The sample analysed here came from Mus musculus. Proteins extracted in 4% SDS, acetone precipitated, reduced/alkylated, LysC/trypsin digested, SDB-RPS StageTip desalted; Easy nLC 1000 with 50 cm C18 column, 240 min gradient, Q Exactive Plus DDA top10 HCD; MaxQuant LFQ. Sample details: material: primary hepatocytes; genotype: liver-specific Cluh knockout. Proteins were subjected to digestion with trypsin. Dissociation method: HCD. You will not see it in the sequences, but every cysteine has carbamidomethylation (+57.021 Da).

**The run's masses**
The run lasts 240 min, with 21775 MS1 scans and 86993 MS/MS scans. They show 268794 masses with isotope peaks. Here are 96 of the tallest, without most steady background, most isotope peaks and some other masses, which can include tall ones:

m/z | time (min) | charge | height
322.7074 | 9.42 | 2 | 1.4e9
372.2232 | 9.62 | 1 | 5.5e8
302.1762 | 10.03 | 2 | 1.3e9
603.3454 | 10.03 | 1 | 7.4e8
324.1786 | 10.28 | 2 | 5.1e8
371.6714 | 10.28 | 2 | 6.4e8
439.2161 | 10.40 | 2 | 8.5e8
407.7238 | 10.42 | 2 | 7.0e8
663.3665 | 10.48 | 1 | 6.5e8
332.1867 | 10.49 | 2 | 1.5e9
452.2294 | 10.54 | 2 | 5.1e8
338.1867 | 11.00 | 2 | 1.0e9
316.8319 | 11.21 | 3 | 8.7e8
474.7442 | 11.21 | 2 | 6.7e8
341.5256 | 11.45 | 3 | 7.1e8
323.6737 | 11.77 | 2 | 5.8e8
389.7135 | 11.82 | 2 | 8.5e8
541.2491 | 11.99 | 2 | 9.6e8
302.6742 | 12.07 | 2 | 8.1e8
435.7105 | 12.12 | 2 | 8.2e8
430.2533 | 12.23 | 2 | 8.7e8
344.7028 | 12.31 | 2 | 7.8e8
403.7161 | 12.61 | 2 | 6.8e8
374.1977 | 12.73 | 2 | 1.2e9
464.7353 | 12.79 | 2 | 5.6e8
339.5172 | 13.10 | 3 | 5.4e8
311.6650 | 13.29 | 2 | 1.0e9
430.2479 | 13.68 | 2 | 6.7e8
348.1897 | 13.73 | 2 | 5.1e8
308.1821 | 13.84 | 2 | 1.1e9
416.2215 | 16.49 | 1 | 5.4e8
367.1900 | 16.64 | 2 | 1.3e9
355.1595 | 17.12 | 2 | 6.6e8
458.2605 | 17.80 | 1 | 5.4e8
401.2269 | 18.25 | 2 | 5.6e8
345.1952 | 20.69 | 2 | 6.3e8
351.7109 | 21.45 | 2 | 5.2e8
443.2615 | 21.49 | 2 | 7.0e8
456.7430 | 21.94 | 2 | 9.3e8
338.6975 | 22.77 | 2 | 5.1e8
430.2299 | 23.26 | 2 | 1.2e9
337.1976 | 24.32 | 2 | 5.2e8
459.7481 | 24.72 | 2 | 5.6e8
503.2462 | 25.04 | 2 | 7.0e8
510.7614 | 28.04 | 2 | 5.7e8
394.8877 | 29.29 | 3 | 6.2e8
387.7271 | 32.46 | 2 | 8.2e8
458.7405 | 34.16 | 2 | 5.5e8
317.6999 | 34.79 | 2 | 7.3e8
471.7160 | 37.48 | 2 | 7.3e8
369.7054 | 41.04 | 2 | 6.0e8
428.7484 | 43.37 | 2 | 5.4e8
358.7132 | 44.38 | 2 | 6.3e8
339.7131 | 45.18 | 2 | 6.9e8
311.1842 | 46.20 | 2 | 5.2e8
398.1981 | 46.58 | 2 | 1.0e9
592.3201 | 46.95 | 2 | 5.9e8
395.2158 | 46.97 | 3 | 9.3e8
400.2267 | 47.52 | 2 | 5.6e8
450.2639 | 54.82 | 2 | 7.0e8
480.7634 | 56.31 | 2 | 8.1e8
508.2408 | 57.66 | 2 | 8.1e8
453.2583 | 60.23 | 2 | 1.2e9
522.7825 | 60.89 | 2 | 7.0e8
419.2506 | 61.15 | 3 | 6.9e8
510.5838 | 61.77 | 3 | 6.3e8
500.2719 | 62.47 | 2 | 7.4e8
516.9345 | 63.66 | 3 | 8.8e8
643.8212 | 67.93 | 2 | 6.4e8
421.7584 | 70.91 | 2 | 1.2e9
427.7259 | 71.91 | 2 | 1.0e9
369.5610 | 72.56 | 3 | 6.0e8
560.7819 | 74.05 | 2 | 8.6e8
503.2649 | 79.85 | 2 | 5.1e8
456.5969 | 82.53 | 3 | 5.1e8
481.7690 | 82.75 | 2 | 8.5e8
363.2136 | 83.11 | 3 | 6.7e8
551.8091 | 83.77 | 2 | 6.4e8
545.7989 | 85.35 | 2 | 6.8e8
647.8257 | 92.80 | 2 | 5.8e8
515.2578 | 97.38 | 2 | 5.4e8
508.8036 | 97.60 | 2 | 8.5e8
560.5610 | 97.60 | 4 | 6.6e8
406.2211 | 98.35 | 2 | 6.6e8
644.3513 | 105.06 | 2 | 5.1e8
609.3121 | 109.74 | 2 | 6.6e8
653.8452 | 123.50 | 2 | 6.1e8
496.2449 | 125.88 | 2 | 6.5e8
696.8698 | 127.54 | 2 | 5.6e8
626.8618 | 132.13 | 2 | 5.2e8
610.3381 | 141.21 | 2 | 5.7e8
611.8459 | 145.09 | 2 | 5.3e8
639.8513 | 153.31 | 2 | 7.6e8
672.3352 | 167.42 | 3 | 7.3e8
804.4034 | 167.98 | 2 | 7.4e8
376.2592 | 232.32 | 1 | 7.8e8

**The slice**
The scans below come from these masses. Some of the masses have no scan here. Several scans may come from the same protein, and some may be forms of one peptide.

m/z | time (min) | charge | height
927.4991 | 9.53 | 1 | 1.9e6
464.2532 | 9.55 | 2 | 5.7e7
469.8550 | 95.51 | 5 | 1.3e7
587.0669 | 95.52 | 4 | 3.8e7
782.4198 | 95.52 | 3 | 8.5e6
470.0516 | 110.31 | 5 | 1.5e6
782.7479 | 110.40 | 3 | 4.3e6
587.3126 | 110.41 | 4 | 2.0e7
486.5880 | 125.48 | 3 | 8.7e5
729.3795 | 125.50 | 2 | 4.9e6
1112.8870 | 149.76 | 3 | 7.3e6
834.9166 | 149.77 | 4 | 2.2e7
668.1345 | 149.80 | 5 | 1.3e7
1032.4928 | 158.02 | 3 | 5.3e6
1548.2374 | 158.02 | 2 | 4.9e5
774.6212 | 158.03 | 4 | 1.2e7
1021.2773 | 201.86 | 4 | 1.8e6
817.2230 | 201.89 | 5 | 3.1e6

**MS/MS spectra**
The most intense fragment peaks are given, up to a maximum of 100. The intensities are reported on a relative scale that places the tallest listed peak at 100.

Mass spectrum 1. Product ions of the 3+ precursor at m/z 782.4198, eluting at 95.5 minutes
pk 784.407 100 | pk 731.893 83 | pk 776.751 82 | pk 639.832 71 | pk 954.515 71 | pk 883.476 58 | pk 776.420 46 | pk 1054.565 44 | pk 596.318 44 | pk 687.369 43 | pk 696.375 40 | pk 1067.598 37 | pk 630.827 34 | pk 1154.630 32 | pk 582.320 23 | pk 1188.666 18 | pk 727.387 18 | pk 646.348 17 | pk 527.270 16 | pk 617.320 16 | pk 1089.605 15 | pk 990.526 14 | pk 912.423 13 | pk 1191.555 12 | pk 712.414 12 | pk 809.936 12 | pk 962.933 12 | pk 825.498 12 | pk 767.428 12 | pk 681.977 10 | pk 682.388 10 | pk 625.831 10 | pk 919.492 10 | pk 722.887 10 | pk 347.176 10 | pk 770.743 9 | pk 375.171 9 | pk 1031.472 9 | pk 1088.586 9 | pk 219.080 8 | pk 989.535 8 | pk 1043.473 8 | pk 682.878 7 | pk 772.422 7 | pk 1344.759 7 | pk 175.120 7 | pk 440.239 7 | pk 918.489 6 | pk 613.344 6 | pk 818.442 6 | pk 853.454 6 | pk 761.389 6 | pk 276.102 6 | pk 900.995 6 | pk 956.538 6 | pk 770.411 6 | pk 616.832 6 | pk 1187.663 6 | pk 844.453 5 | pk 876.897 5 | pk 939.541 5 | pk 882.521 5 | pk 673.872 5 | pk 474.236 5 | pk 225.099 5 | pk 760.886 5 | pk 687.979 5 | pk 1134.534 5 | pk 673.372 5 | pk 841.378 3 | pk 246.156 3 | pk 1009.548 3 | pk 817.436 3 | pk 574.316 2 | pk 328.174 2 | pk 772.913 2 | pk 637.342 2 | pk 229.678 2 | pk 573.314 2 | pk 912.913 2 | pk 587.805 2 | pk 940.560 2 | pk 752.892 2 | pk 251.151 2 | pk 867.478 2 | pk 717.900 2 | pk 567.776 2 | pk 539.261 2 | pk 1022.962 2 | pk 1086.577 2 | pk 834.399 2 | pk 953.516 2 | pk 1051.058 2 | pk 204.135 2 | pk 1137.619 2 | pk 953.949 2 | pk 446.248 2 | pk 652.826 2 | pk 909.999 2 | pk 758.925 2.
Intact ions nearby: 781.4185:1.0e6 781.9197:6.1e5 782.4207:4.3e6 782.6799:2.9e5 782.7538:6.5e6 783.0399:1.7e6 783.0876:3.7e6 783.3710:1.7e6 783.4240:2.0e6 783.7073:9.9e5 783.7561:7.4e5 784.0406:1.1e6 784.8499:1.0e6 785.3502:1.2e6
Interpretation: NGRVSVVLGGDHSLAVGSISGHAR
Chance of being right: 0.99
Source protein: Arginase-1 (Arg1, Q61176)
Peak annotations:
mz,ion
175.12,y1+
246.16,y2+
440.24,y4+
527.27,y5+
727.39,y7+
784.41,y8+
883.48,y9+
954.52,y10+
1067.60,y11+
1154.63,y12+
646.35,y13++
760.89,y16++
817.44,y17++
1009.55,y21++
328.17,b3+
613.34,b6+
712.41,b7+
825.50,b8+
882.52,b9+
939.54,b10+
1054.57,b11+
596.32,b12++
639.83,b13++
696.38,b14++
731.89,b15++
809.94,b17++
853.45,b18++
910.00,b19++
953.52,b20++
637.34,y13-H2O++
587.81,b12-NH3++
630.83,b13-H2O++
687.37,b14-H2O++
722.89,b15-H2O++
772.42,b16-H2O++
772.91,b16-NH3++
844.45,b18-H2O++
901.00,b19-H2O++
776.42,p-H2O+++
776.75,p-NH3+++
225.10,internal-HS
761.39,y16++ isotope
Likely co-fragmented peptide: AM(ox)GVVVATGVNTEIGK, charge 2, m/z 781.42; its peaks: y2+ 204.14, b2+ 219.08, b3+ 276.10, b4+ 375.17, b5+ 474.24, y9+ 918.49, y10+ 989.54, y12+ 1187.66

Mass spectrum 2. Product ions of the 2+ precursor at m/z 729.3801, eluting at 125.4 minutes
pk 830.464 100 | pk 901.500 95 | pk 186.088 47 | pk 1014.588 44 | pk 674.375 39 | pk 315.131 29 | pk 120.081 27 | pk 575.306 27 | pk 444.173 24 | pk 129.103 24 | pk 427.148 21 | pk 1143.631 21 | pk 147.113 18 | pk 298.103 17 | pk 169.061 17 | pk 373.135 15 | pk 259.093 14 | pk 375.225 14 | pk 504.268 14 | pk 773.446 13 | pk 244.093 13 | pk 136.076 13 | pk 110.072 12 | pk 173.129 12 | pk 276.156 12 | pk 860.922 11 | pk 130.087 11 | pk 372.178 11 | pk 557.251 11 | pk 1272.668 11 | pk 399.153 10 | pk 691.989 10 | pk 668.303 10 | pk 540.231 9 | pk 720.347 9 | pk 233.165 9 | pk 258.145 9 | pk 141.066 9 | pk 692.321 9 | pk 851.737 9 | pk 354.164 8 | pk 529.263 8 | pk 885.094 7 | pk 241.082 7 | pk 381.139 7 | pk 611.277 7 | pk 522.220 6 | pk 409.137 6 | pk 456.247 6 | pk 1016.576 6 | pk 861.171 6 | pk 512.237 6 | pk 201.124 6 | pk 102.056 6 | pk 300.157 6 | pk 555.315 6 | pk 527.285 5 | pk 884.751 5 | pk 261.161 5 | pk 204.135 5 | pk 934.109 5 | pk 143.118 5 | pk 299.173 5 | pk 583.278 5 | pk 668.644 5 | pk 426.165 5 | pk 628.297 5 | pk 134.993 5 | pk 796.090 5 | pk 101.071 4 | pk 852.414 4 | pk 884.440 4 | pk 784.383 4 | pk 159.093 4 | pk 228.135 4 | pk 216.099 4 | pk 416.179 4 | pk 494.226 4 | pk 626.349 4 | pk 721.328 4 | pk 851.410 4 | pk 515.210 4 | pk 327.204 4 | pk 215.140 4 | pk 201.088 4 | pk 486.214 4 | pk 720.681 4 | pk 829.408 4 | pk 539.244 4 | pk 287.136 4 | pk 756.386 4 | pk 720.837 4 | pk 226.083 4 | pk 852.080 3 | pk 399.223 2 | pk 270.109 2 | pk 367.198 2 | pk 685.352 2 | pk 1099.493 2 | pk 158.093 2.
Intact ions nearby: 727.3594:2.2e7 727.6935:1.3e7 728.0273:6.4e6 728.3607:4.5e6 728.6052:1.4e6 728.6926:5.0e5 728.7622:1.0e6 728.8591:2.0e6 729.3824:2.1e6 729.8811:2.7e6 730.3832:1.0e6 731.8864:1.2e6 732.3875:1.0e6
Interpretation: ANEELAGVVAEVQ(deam)K
Chance of being right: 0.99
Source protein: Arginase-1 (Arg1, Q61176)
Peak annotations:
mz,ion
147.11,y1+
276.16,y2+
375.23,y3+
504.27,y4+
575.31,y5+
674.38,y6+
773.45,y7+
830.46,y8+
901.50,y9+
1014.59,y10+
1143.63,y11+
1272.67,y12+
186.09,b2+
315.13,b3+
444.17,b4+
628.30,b6+
784.38,b8+
129.10,y1-H2O+
130.09,y1-NH3+
258.15,y2-H2O+
685.35,y13-NH3++
169.06,b2-NH3+
298.10,b3-NH3+
426.17,b4-H2O+
427.15,b4-NH3+
539.24,b5-H2O+
540.23,b5-NH3+
158.09,a2+
287.14,a3+
416.18,a4+
756.39,a8+
201.09,internal-AE
216.10,internal-NE-CO
226.08,internal-NE-H2O
228.14,internal-AGV
241.08,internal-EE-H2O
244.09,internal-NE
259.09,internal-EE
300.16,internal-VAE
327.20,internal-AGVV
354.16,internal-EEL-H2O
372.18,internal-EEL
373.14,internal-NEE
399.22,internal-VVAE
102.06,E immonium

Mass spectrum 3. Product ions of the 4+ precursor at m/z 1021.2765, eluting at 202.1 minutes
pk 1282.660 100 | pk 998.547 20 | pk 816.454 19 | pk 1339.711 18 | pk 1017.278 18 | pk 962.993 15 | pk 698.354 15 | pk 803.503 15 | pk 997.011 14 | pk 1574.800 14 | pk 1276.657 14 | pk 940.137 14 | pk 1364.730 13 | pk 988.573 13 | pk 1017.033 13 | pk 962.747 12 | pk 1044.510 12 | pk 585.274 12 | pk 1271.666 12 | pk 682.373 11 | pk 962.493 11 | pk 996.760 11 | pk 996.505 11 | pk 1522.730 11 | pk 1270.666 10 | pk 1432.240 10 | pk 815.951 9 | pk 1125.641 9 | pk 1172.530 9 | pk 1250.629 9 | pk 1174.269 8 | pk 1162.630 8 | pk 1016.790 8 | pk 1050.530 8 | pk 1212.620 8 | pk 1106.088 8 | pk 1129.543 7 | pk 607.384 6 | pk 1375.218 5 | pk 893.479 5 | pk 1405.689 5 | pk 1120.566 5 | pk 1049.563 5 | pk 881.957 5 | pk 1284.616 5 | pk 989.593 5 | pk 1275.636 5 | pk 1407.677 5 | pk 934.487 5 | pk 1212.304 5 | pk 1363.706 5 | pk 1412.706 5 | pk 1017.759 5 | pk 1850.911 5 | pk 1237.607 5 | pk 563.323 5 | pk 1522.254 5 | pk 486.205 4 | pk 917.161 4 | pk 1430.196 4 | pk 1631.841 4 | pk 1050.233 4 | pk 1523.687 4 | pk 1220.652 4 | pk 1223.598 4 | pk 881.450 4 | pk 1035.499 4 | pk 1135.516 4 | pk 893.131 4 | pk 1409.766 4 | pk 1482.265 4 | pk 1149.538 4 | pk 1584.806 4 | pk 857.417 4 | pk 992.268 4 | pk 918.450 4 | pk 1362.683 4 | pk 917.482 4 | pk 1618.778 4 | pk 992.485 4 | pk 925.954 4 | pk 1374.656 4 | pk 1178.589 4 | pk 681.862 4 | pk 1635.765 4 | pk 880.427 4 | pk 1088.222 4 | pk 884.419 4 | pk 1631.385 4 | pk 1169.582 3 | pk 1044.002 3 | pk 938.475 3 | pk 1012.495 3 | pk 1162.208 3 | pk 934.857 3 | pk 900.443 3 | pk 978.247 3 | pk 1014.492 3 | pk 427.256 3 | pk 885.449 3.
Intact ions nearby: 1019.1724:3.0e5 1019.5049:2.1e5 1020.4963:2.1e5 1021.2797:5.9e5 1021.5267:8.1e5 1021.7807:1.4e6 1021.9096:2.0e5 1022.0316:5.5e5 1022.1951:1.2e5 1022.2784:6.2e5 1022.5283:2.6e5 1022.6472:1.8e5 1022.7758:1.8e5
Interpretation: VHPDLCVIWVDAHTDINTPLTTSSGNLHGQPVSFLLK
Chance of being right: 0.90
Source protein: Arginase-1 (Arg1, Q61176)
Peak annotations:
mz,ion
607.38,y5+
803.50,y7+
988.57,y9+
1125.64,y10+
563.32,y10++
1409.77,y13+
893.48,y17++
998.55,y19++
1106.09,y21++
1162.63,y22++
1270.67,y24++
893.13,y25+++
1432.24,y27++
1574.80,y29++
1174.27,y32+++
1282.66,y35+++
996.51,y36++++
934.49,b8+
1120.57,b9+
1405.69,b12+
1044.00,b18++
1035.50,b18-NH3++
1284.62,b23-H2O++
1016.79,p-H2O++++
1017.03,p-NH3++++
585.27,internal-PDLCV
698.35,internal-PDLCVI
996.76,y36++++ isotope
997.01,y36++++ 2nd isotope
1017.28,p-NH3++++ isotope

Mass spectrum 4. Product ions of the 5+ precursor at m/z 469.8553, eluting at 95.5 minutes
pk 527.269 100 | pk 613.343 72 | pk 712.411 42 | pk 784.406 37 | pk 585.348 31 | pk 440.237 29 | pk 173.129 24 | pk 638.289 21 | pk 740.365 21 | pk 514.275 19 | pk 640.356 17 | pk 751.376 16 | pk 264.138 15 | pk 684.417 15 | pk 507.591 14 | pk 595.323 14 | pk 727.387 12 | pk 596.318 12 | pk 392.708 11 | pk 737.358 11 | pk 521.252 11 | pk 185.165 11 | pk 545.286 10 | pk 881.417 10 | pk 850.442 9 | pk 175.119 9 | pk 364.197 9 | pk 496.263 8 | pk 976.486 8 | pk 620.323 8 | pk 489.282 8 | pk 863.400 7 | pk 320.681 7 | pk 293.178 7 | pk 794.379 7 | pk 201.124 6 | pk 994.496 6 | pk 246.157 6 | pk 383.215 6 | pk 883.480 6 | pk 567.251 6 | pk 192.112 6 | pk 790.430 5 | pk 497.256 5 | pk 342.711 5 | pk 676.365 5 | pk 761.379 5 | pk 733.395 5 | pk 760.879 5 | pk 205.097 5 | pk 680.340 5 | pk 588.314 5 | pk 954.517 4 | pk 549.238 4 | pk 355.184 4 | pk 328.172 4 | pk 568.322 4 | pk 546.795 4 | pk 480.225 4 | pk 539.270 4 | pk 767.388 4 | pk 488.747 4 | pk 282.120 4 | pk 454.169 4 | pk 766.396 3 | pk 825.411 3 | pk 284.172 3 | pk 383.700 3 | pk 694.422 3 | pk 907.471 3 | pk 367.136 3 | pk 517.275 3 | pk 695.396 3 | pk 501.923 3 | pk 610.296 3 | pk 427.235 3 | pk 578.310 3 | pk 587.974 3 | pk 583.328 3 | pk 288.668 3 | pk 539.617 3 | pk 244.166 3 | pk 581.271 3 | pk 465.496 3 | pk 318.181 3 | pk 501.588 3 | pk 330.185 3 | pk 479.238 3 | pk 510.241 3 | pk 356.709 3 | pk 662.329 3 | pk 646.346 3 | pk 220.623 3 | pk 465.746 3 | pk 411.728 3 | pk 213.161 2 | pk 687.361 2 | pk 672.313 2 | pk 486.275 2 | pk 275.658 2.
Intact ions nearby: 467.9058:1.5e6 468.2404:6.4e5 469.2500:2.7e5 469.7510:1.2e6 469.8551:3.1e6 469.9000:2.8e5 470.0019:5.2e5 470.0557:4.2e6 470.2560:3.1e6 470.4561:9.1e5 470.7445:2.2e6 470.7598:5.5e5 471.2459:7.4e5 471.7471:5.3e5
The same neutral mass as scan 1, in a different charge state and at about the same time. Recurring here: that scan's y4+, y5+, y7+, y8+, y9+, y10+, y13++ and y16++.
Interpretation: NGRVSVVLGGDHSLAVGSISGHAR
Chance of being right: 0.99
Source protein: Arginase-1 (Arg1, Q61176)
Peak annotations:
mz,ion
175.12,y1+
246.16,y2+
383.22,y3+
192.11,y3++
440.24,y4+
220.62,y4++
527.27,y5+
264.14,y5++
640.36,y6+
320.68,y6++
727.39,y7+
364.20,y7++
784.41,y8+
392.71,y8++
883.48,y9+
954.52,y10+
646.35,y13++
760.88,y16++
507.59,y16+++
545.29,y17+++
578.31,y18+++
328.17,b3+
514.28,b5+
613.34,b6+
712.41,b7+
356.71,b7++
596.32,b12++
510.24,y5-NH3+
766.40,y8-H2O+
767.39,y8-NH3+
383.70,y8-H2O++
496.26,b5-H2O+
585.35,a6+
684.42,a7+
173.13,internal-SL-CO
185.17,internal-VL-CO
201.12,internal-SL
213.16,internal-VL
282.12,internal-SGH
367.14,internal-GGDH
761.38,y16++ isotope

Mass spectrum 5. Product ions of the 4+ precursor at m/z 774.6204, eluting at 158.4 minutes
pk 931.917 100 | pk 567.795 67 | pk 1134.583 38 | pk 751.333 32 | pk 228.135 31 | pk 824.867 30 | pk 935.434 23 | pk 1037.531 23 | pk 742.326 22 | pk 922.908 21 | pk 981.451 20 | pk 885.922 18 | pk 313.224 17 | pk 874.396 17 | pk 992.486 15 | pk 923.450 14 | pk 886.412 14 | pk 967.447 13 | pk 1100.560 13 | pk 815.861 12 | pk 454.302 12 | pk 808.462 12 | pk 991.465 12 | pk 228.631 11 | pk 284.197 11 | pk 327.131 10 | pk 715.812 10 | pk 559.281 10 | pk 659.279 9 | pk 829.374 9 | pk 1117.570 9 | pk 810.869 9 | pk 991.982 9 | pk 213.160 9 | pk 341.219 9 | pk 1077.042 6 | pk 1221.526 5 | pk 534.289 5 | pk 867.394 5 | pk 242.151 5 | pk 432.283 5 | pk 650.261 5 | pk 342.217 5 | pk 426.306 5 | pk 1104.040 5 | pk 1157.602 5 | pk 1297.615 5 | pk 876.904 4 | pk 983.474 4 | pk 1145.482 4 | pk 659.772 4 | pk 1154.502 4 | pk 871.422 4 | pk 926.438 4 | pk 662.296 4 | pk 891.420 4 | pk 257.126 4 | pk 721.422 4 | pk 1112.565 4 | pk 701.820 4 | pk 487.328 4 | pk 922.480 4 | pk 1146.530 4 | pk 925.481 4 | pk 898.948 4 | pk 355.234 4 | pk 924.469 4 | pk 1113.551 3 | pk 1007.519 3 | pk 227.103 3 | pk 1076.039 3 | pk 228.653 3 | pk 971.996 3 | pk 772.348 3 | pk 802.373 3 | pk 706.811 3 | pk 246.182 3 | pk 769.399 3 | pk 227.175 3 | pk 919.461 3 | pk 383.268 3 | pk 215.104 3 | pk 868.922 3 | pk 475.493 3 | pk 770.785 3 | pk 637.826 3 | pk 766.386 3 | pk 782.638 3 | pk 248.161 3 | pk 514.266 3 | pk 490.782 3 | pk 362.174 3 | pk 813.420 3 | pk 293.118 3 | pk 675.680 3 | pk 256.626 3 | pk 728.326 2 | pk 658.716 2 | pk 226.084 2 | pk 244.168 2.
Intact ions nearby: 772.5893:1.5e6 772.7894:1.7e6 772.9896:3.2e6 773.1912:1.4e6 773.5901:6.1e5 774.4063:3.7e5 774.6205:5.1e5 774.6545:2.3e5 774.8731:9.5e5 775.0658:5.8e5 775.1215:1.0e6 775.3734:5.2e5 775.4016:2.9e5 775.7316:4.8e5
Interpretation: ETEYDVRDHGDLAFVDVPNDSSFQIVK
Chance of being right: 0.99
Source protein: Arginase-1 (Arg1, Q61176)
Peak annotations:
mz,ion
246.18,y2+
487.33,y4+
244.17,y4++
721.42,y6+
808.46,y7+
1037.53,y9+
1134.58,y10+
567.80,y10++
1145.48,b9+
659.28,b11++
715.81,b12++
751.33,b13++
824.87,b14++
874.40,b15++
931.92,b16++
981.45,b17++
1117.57,y10-NH3+
559.28,y10-NH3++
650.26,b11-H2O++
706.81,b12-H2O++
742.33,b13-H2O++
815.86,b14-H2O++
922.91,b16-H2O++
213.16,internal-IV
215.10,internal-DV
242.15,internal-QI
327.13,internal-PND
341.22,internal-QIV
362.17,internal-FVD

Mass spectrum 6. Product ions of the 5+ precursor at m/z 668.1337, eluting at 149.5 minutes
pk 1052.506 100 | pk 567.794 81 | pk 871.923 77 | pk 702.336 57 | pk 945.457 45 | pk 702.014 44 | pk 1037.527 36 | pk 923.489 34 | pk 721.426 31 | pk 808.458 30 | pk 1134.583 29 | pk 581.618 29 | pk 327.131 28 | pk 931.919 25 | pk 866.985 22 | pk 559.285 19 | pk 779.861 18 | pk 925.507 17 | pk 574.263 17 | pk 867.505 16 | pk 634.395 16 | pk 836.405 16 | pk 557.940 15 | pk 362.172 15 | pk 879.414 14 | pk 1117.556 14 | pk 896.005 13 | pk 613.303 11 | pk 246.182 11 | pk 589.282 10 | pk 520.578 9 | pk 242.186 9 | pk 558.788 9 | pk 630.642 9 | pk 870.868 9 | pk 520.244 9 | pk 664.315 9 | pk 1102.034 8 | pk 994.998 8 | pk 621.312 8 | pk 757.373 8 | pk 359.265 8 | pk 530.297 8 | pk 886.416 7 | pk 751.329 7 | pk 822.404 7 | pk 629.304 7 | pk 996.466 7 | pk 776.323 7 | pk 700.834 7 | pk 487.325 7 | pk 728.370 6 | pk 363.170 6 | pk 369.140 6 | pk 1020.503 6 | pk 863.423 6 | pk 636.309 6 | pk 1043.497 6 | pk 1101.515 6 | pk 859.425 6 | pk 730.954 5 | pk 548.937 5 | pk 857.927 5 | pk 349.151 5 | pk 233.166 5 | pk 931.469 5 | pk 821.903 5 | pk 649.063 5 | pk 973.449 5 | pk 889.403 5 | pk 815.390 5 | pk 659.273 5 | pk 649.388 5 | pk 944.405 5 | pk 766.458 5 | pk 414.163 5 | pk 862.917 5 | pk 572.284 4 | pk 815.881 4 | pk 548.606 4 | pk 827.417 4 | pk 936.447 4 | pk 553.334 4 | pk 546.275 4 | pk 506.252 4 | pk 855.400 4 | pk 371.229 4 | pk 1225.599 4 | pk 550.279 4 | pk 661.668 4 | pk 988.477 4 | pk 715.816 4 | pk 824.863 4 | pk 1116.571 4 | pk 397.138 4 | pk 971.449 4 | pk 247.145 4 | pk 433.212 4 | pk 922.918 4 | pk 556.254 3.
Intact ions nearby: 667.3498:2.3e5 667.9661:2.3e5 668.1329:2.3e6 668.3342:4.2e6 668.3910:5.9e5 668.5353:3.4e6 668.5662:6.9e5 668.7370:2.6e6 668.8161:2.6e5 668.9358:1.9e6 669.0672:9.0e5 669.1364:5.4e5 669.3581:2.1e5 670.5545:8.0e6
Compared with scan 5, this peptide measures about 241.18 Da heavier. The peaks in common include scan 5's y2+, y4+, y6+, y7+ and y9+. Moved by the same mass, divided by the ion's charge: that scan's b11++ to 779.86 (b13++ here), b12++ to 836.41 (b14++ here), b13++ to 871.92 (b15++ here), b14++ to 945.46 (b16++ here), b15++ to 995.00 (b17++ here).
Interpretation: LKETEYDVRDHGDLAFVDVPNDSSFQIVK
Chance of being right: 0.99
Source protein: Arginase-1 (Arg1, Q61176)
Peak annotations:
mz,ion
246.18,y2+
359.27,y3+
487.33,y4+
634.40,y5+
721.43,y6+
808.46,y7+
923.49,y8+
1037.53,y9+
242.19,b2+
371.23,b3+
879.41,b7+
1134.58,b9+
567.79,b9++
779.86,b13++
520.24,b13+++
836.41,b14++
557.94,b14+++
871.92,b15++
581.62,b15+++
945.46,b16++
630.64,b16+++
995.00,b17++
1052.51,b18++
1102.03,b19++
1020.50,y9-NH3+
1116.57,b9-H2O+
1117.56,b9-NH3+
558.79,b9-H2O++
559.29,b9-NH3++
862.92,b15-H2O++
936.45,b16-H2O++
1043.50,b18-H2O++
247.15,internal-FV
327.13,internal-PND
362.17,internal-FVD
363.17,internal-SFQ
414.16,internal-PNDS
433.21,internal-AFVD
520.58,b13+++ isotope
863.42,b15-H2O++ isotope

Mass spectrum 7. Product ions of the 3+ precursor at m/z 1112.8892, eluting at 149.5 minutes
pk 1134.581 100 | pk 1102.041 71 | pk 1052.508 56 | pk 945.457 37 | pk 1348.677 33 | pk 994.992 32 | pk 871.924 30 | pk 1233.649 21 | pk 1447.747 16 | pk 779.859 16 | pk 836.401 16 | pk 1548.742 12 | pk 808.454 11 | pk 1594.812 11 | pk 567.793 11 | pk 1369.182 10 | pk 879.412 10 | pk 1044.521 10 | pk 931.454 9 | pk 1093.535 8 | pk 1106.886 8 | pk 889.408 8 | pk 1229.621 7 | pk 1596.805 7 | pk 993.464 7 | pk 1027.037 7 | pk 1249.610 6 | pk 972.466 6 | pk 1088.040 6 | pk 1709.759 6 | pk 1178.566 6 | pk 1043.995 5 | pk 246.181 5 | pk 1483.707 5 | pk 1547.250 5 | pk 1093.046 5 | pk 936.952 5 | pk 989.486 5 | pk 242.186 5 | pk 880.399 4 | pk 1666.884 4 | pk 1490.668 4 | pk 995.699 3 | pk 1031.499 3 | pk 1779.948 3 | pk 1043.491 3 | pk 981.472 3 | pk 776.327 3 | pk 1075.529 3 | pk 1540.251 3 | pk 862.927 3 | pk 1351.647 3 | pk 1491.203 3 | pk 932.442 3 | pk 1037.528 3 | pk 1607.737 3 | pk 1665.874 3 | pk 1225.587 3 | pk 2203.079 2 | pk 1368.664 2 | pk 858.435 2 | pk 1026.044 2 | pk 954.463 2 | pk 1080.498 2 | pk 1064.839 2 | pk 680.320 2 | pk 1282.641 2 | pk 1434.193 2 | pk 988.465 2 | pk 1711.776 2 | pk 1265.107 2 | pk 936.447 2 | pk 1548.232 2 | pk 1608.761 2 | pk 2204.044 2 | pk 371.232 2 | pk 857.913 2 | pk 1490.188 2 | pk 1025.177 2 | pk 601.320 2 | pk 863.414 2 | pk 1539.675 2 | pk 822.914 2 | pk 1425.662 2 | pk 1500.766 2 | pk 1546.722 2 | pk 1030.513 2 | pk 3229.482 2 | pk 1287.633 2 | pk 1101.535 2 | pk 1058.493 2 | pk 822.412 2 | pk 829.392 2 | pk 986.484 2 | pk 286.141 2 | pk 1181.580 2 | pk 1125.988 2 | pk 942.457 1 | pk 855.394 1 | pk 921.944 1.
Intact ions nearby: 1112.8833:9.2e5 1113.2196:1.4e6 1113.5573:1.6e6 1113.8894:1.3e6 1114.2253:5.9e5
The same neutral mass as scan 6, in a different charge state and at about the same time. Shared peaks include that scan's b15++, b16++, b17++, b18++, b19++, y2+, y7+ and y9+.
Interpretation: LKETEYDVRDHGDLAFVDVPNDSSFQIVK
Chance of being right: 0.99
Source protein: Arginase-1 (Arg1, Q61176)
Peak annotations:
mz,ion
246.18,y2+
808.45,y7+
1037.53,y9+
1233.65,y11+
1348.68,y12+
1447.75,y13+
1594.81,y14+
1044.52,y19++
1229.62,y22++
1368.66,y24++
1483.71,y26++
989.49,y26+++
1548.23,y27++
242.19,b2+
371.23,b3+
601.32,b5+
879.41,b7+
1134.58,b9+
567.79,b9++
1249.61,b10+
779.86,b13++
836.40,b14++
871.92,b15++
945.46,b16++
994.99,b17++
1052.51,b18++
2203.08,b19+
1102.04,b19++
1265.11,b22++
1425.66,b25++
862.93,b15-H2O++
863.41,b15-NH3++
936.45,b16-H2O++
936.95,b16-NH3++
986.48,b17-NH3++
1043.49,b18-H2O++
1044.00,b18-NH3++
1093.05,b19-H2O++
1093.54,b19-NH3++
1106.89,p-H2O+++
286.14,internal-GDL

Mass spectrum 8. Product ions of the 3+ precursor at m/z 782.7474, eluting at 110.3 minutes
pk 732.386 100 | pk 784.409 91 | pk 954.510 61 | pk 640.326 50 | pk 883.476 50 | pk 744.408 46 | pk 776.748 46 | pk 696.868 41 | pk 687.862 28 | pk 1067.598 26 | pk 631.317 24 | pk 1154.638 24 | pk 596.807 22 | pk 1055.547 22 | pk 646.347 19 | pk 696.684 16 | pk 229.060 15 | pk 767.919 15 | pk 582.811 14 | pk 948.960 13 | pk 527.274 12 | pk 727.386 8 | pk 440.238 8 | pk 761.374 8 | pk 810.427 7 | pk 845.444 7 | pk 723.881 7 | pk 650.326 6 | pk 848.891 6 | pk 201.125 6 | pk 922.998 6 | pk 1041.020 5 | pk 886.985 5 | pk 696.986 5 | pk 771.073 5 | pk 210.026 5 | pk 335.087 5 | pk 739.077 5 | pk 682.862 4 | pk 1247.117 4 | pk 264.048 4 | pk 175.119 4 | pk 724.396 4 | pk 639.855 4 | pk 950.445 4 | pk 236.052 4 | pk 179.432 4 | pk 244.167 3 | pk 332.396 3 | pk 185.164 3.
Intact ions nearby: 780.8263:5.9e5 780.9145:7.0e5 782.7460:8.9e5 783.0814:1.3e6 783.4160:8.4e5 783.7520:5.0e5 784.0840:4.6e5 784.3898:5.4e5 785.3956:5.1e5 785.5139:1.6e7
Interpretation: unassigned

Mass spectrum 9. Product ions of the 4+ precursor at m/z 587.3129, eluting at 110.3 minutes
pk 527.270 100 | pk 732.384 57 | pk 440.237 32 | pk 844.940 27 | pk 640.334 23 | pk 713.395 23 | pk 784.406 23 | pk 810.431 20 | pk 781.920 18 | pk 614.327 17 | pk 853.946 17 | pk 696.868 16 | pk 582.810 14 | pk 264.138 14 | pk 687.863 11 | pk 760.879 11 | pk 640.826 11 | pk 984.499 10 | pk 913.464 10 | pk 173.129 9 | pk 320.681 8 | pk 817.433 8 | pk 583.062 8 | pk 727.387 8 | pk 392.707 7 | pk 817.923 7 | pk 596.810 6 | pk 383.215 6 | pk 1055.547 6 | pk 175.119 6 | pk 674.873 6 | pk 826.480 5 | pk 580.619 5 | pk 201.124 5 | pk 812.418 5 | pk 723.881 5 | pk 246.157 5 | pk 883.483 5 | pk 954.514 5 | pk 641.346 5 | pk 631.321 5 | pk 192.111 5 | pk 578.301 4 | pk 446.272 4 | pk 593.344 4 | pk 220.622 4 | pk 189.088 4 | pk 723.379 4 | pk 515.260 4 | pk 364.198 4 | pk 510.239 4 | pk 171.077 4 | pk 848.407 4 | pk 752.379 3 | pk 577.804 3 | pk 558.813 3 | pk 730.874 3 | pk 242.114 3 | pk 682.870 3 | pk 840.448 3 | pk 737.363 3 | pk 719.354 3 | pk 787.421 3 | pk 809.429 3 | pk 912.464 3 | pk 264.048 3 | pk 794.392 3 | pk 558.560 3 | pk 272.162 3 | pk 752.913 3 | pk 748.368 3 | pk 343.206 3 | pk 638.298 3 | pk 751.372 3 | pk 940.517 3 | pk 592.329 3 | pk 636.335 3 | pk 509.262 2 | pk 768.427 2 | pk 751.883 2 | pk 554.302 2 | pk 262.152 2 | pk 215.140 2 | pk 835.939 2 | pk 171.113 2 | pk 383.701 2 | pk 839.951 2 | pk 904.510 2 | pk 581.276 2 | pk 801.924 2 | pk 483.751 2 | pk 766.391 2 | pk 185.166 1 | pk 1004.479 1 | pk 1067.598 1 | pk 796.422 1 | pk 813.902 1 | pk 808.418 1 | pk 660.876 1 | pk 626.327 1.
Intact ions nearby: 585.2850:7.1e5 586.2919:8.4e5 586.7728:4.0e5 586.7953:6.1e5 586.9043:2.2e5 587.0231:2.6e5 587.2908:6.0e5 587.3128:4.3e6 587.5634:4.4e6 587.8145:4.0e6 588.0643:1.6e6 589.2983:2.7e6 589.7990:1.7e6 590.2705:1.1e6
Relative to scan 4, this peptide measures about 0.98 Da heavier. Shared peaks include scan 4's y5++, y6++, y7+, y7++, y8+, y8++, y10+ and y16++. Shifted by that mass, divided by the ion's charge: scan 4's b5+ to 515.26, b6+ to 614.33, b7+ to 713.40, b12++ to 596.81.
Interpretation: N(deam)GRVSVVLGGDHSLAVGSISGHAR
Chance of being right: 0.98
Source protein: Arginase-1 (Arg1, Q61176)
Peak annotations:
mz,ion
175.12,y1+
246.16,y2+
383.22,y3+
192.11,y3++
440.24,y4+
220.62,y4++
527.27,y5+
264.14,y5++
320.68,y6++
727.39,y7+
364.20,y7++
784.41,y8+
392.71,y8++
954.51,y10+
1067.60,y11+
760.88,y16++
817.43,y17++
558.56,y23++++
515.26,b5+
614.33,b6+
713.40,b7+
826.48,b8+
940.52,b10+
1055.55,b11+
596.81,b12++
696.87,b14++
732.38,b15++
781.92,b16++
810.43,b17++
853.95,b18++
636.34,b20+++
509.26,y5-H2O+
510.24,y5-NH3+
766.39,y8-H2O+
383.70,y8-H2O++
751.88,y16-H2O++
752.38,y16-NH3++
808.42,y17-H2O++
631.32,b13-H2O++
687.86,b14-H2O++
723.38,b15-H2O++
801.92,b17-NH3++
844.94,b18-H2O++
582.81,p-H2O++++
583.06,p-NH3++++
171.11,internal-LG
173.13,internal-SL-CO
201.12,internal-SL
272.16,internal-SLA
558.81,y23++++ isotope
723.88,b15-H2O++ isotope

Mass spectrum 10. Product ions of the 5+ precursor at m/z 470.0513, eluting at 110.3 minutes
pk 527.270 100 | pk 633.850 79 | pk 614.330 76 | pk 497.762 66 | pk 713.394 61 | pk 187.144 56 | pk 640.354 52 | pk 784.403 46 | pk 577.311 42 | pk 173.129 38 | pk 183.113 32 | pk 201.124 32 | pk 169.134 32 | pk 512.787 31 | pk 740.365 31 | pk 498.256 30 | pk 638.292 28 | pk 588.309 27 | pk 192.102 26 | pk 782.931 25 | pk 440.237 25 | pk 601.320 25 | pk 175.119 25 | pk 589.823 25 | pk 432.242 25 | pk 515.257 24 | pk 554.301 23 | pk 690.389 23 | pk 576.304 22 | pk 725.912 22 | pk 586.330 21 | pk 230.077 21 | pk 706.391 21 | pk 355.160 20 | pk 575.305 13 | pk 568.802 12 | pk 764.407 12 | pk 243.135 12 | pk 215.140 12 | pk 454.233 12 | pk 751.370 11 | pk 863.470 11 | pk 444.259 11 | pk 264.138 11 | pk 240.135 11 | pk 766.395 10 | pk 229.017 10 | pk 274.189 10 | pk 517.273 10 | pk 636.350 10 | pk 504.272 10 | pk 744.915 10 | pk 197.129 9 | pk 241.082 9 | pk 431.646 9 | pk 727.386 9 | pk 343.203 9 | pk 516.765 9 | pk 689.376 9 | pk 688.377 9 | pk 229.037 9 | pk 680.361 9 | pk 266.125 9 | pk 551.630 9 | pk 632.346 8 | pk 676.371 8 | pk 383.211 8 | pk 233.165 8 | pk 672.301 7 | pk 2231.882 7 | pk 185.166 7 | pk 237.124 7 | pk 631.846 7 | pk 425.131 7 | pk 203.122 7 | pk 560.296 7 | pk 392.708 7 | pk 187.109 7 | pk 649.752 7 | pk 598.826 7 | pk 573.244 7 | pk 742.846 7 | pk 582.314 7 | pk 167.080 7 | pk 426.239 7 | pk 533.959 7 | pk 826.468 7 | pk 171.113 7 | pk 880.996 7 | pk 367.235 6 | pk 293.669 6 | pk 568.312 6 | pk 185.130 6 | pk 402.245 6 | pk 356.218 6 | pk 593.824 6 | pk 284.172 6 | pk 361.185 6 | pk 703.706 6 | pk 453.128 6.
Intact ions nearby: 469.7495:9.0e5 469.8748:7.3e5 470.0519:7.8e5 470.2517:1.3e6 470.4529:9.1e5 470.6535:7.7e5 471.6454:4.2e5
Same neutral mass as scan 9, at another charge and at about the same time. The peaks in common include scan 9's y1+, y3+, y4+, y5+, y5++, y7+, y8+ and y8++.
Interpretation: N(deam)GRVSVVLGGDHSLAVGSISGHAR
Chance of being right: 0.90
Source protein: Arginase-1 (Arg1, Q61176)
Peak annotations:
mz,ion
175.12,y1+
383.21,y3+
440.24,y4+
527.27,y5+
264.14,y5++
640.35,y6+
727.39,y7+
243.14,y7+++
784.40,y8+
392.71,y8++
515.26,b5+
614.33,b6+
713.39,b7+
766.40,y8-H2O+
586.33,a6+
230.08,internal-GGD
266.13,internal-GHA

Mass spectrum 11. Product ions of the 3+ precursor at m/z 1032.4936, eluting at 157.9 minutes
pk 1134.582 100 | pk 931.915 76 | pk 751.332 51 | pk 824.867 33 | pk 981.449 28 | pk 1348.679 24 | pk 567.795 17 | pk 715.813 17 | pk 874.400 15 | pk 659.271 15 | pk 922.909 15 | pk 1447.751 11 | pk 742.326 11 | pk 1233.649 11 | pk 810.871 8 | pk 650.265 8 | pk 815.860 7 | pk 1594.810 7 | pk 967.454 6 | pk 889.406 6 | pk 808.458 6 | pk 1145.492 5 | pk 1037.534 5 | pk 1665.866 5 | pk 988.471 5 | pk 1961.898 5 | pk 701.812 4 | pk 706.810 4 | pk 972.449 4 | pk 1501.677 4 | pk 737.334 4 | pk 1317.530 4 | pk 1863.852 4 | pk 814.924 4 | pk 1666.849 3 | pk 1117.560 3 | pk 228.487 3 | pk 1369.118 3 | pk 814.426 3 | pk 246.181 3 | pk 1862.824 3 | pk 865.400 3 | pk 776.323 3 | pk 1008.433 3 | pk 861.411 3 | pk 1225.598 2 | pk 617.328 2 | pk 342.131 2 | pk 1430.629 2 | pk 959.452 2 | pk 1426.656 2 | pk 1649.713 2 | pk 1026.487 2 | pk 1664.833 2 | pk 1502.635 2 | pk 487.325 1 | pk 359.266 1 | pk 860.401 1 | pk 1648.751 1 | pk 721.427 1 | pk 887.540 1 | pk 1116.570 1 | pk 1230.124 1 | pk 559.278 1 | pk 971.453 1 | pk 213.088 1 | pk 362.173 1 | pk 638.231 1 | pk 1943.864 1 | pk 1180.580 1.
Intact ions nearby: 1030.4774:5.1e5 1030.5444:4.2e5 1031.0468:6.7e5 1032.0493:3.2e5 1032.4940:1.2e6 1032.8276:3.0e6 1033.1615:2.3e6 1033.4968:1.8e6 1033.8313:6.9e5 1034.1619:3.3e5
Same neutral mass as scan 5, in a different charge state. The peaks in common include that scan's b17++, y2+, y4+, y6+, y7+, y9+, y10+ and y10++.
Interpretation: ETEYDVRDHGDLAFVDVPNDSSFQIVK
Chance of being right: 0.99
Source protein: Arginase-1 (Arg1, Q61176)
Peak annotations:
mz,ion
246.18,y2+
359.27,y3+
487.33,y4+
721.43,y6+
808.46,y7+
1037.53,y9+
1134.58,y10+
567.80,y10++
1233.65,y11+
617.33,y11++
1348.68,y12+
1447.75,y13+
1594.81,y14+
1665.87,y15+
638.23,b5+
1008.43,b8+
1145.49,b9+
1317.53,b11+
659.27,b11++
1430.63,b12+
715.81,b12++
1501.68,b13+
751.33,b13++
824.87,b14++
874.40,b15++
1862.82,b16+
931.92,b16++
1961.90,b17+
981.45,b17++
1369.12,b24++
1116.57,y10-H2O+
1117.56,y10-NH3+
559.28,y10-NH3++
213.09,b2-H2O+
342.13,b3-H2O+
650.27,b11-H2O++
706.81,b12-H2O++
742.33,b13-H2O++
815.86,b14-H2O++
865.40,b15-H2O++
922.91,b16-H2O++
1943.86,b17-H2O+
972.45,b17-H2O++
1026.49,p-H2O+++
362.17,internal-FVD

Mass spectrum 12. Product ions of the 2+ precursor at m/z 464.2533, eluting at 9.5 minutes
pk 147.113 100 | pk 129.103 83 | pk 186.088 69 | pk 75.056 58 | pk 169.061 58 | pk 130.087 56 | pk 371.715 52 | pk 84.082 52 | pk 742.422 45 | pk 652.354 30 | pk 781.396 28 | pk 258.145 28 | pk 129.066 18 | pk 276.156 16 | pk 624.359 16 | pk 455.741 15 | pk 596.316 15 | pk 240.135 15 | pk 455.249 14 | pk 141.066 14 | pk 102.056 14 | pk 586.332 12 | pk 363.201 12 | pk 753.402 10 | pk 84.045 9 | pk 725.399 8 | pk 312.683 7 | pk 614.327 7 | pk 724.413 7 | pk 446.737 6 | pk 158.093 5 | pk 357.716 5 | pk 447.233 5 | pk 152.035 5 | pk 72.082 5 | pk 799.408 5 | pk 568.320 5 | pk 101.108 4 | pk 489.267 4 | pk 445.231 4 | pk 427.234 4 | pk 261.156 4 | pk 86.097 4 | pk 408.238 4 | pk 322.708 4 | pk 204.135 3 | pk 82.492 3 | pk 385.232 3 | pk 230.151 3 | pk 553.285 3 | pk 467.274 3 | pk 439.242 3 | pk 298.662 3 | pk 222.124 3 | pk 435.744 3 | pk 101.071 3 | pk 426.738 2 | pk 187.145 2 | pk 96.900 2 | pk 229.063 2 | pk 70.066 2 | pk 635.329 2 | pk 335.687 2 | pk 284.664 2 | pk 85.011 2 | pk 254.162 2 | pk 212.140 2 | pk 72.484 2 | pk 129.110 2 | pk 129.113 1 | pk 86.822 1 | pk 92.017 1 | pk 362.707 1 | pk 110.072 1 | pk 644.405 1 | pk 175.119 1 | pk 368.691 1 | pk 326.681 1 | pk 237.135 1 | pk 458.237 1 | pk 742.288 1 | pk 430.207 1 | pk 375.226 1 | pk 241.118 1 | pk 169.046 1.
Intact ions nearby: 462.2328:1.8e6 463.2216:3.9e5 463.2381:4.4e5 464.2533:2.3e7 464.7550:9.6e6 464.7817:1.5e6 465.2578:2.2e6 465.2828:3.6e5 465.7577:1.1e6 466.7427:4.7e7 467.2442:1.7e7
Interpretation: GQPRGGVEK
Chance of being right: 0.99
Source protein: Arginase-1 (Arg1, Q61176)
Peak annotations:
mz,ion
147.11,y1+
276.16,y2+
375.23,y3+
489.27,y5+
742.42,y7+
371.72,y7++
435.74,y8++
186.09,b2+
439.24,b4+
553.29,b6+
652.35,b7+
326.68,b7++
781.40,b8+
129.10,y1-H2O+
130.09,y1-NH3+
258.15,y2-H2O+
724.41,y7-H2O+
725.40,y7-NH3+
362.71,y7-H2O++
363.20,y7-NH3++
426.74,y8-H2O++
427.23,y8-NH3++
169.06,b2-NH3+
635.33,b7-NH3+
158.09,a2+
624.36,a7+
753.40,a8+
455.25,p-H2O++
455.74,p-NH3++
254.16,internal-PR
467.27,internal-PRGGV
596.32,internal-PRGGVE
70.07,P immonium
72.08,V immonium
84.05,E-H2O immonium
84.08,K-NH3 immonium
101.07,Q immonium
101.11,K immonium
102.06,E immonium
129.11,R immonium

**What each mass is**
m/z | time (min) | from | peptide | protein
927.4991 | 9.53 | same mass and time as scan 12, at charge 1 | GQPRGGVEK | Arg1
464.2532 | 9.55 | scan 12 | GQPRGGVEK | Arg1
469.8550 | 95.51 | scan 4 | NGRVSVVLGGDHSLAVGSISGHAR | Arg1
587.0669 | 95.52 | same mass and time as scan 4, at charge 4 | NGRVSVVLGGDHSLAVGSISGHAR | Arg1
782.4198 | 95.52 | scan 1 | NGRVSVVLGGDHSLAVGSISGHAR | Arg1
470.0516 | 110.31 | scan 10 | N(deam)GRVSVVLGGDHSLAVGSISGHAR | Arg1
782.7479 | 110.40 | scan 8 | unknown | -
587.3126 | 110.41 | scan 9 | N(deam)GRVSVVLGGDHSLAVGSISGHAR | Arg1
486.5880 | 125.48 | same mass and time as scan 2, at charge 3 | ANEELAGVVAEVQ(deam)K | Arg1
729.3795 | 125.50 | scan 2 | ANEELAGVVAEVQ(deam)K | Arg1
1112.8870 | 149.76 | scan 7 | LKETEYDVRDHGDLAFVDVPNDSSFQIVK | Arg1
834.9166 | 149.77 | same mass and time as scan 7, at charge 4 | LKETEYDVRDHGDLAFVDVPNDSSFQIVK | Arg1
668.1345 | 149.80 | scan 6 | LKETEYDVRDHGDLAFVDVPNDSSFQIVK | Arg1
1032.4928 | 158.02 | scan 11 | ETEYDVRDHGDLAFVDVPNDSSFQIVK | Arg1
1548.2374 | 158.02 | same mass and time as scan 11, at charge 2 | ETEYDVRDHGDLAFVDVPNDSSFQIVK | Arg1
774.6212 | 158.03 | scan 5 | ETEYDVRDHGDLAFVDVPNDSSFQIVK | Arg1
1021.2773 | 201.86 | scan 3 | VHPDLCVIWVDAHTDINTPLTTSSGNLHGQPVSFLLK | Arg1
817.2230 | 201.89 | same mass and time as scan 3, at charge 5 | VHPDLCVIWVDAHTDINTPLTTSSGNLHGQPVSFLLK | Arg1

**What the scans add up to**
- Scans 1, 2, 3, 4, 5, 6, 7, 9, 10, 11 and 12: 6 peptides of Arginase-1 (Arg1, Q61176). These scans cover residues 18-26, 40-68 and 76-150 of its 323 residues.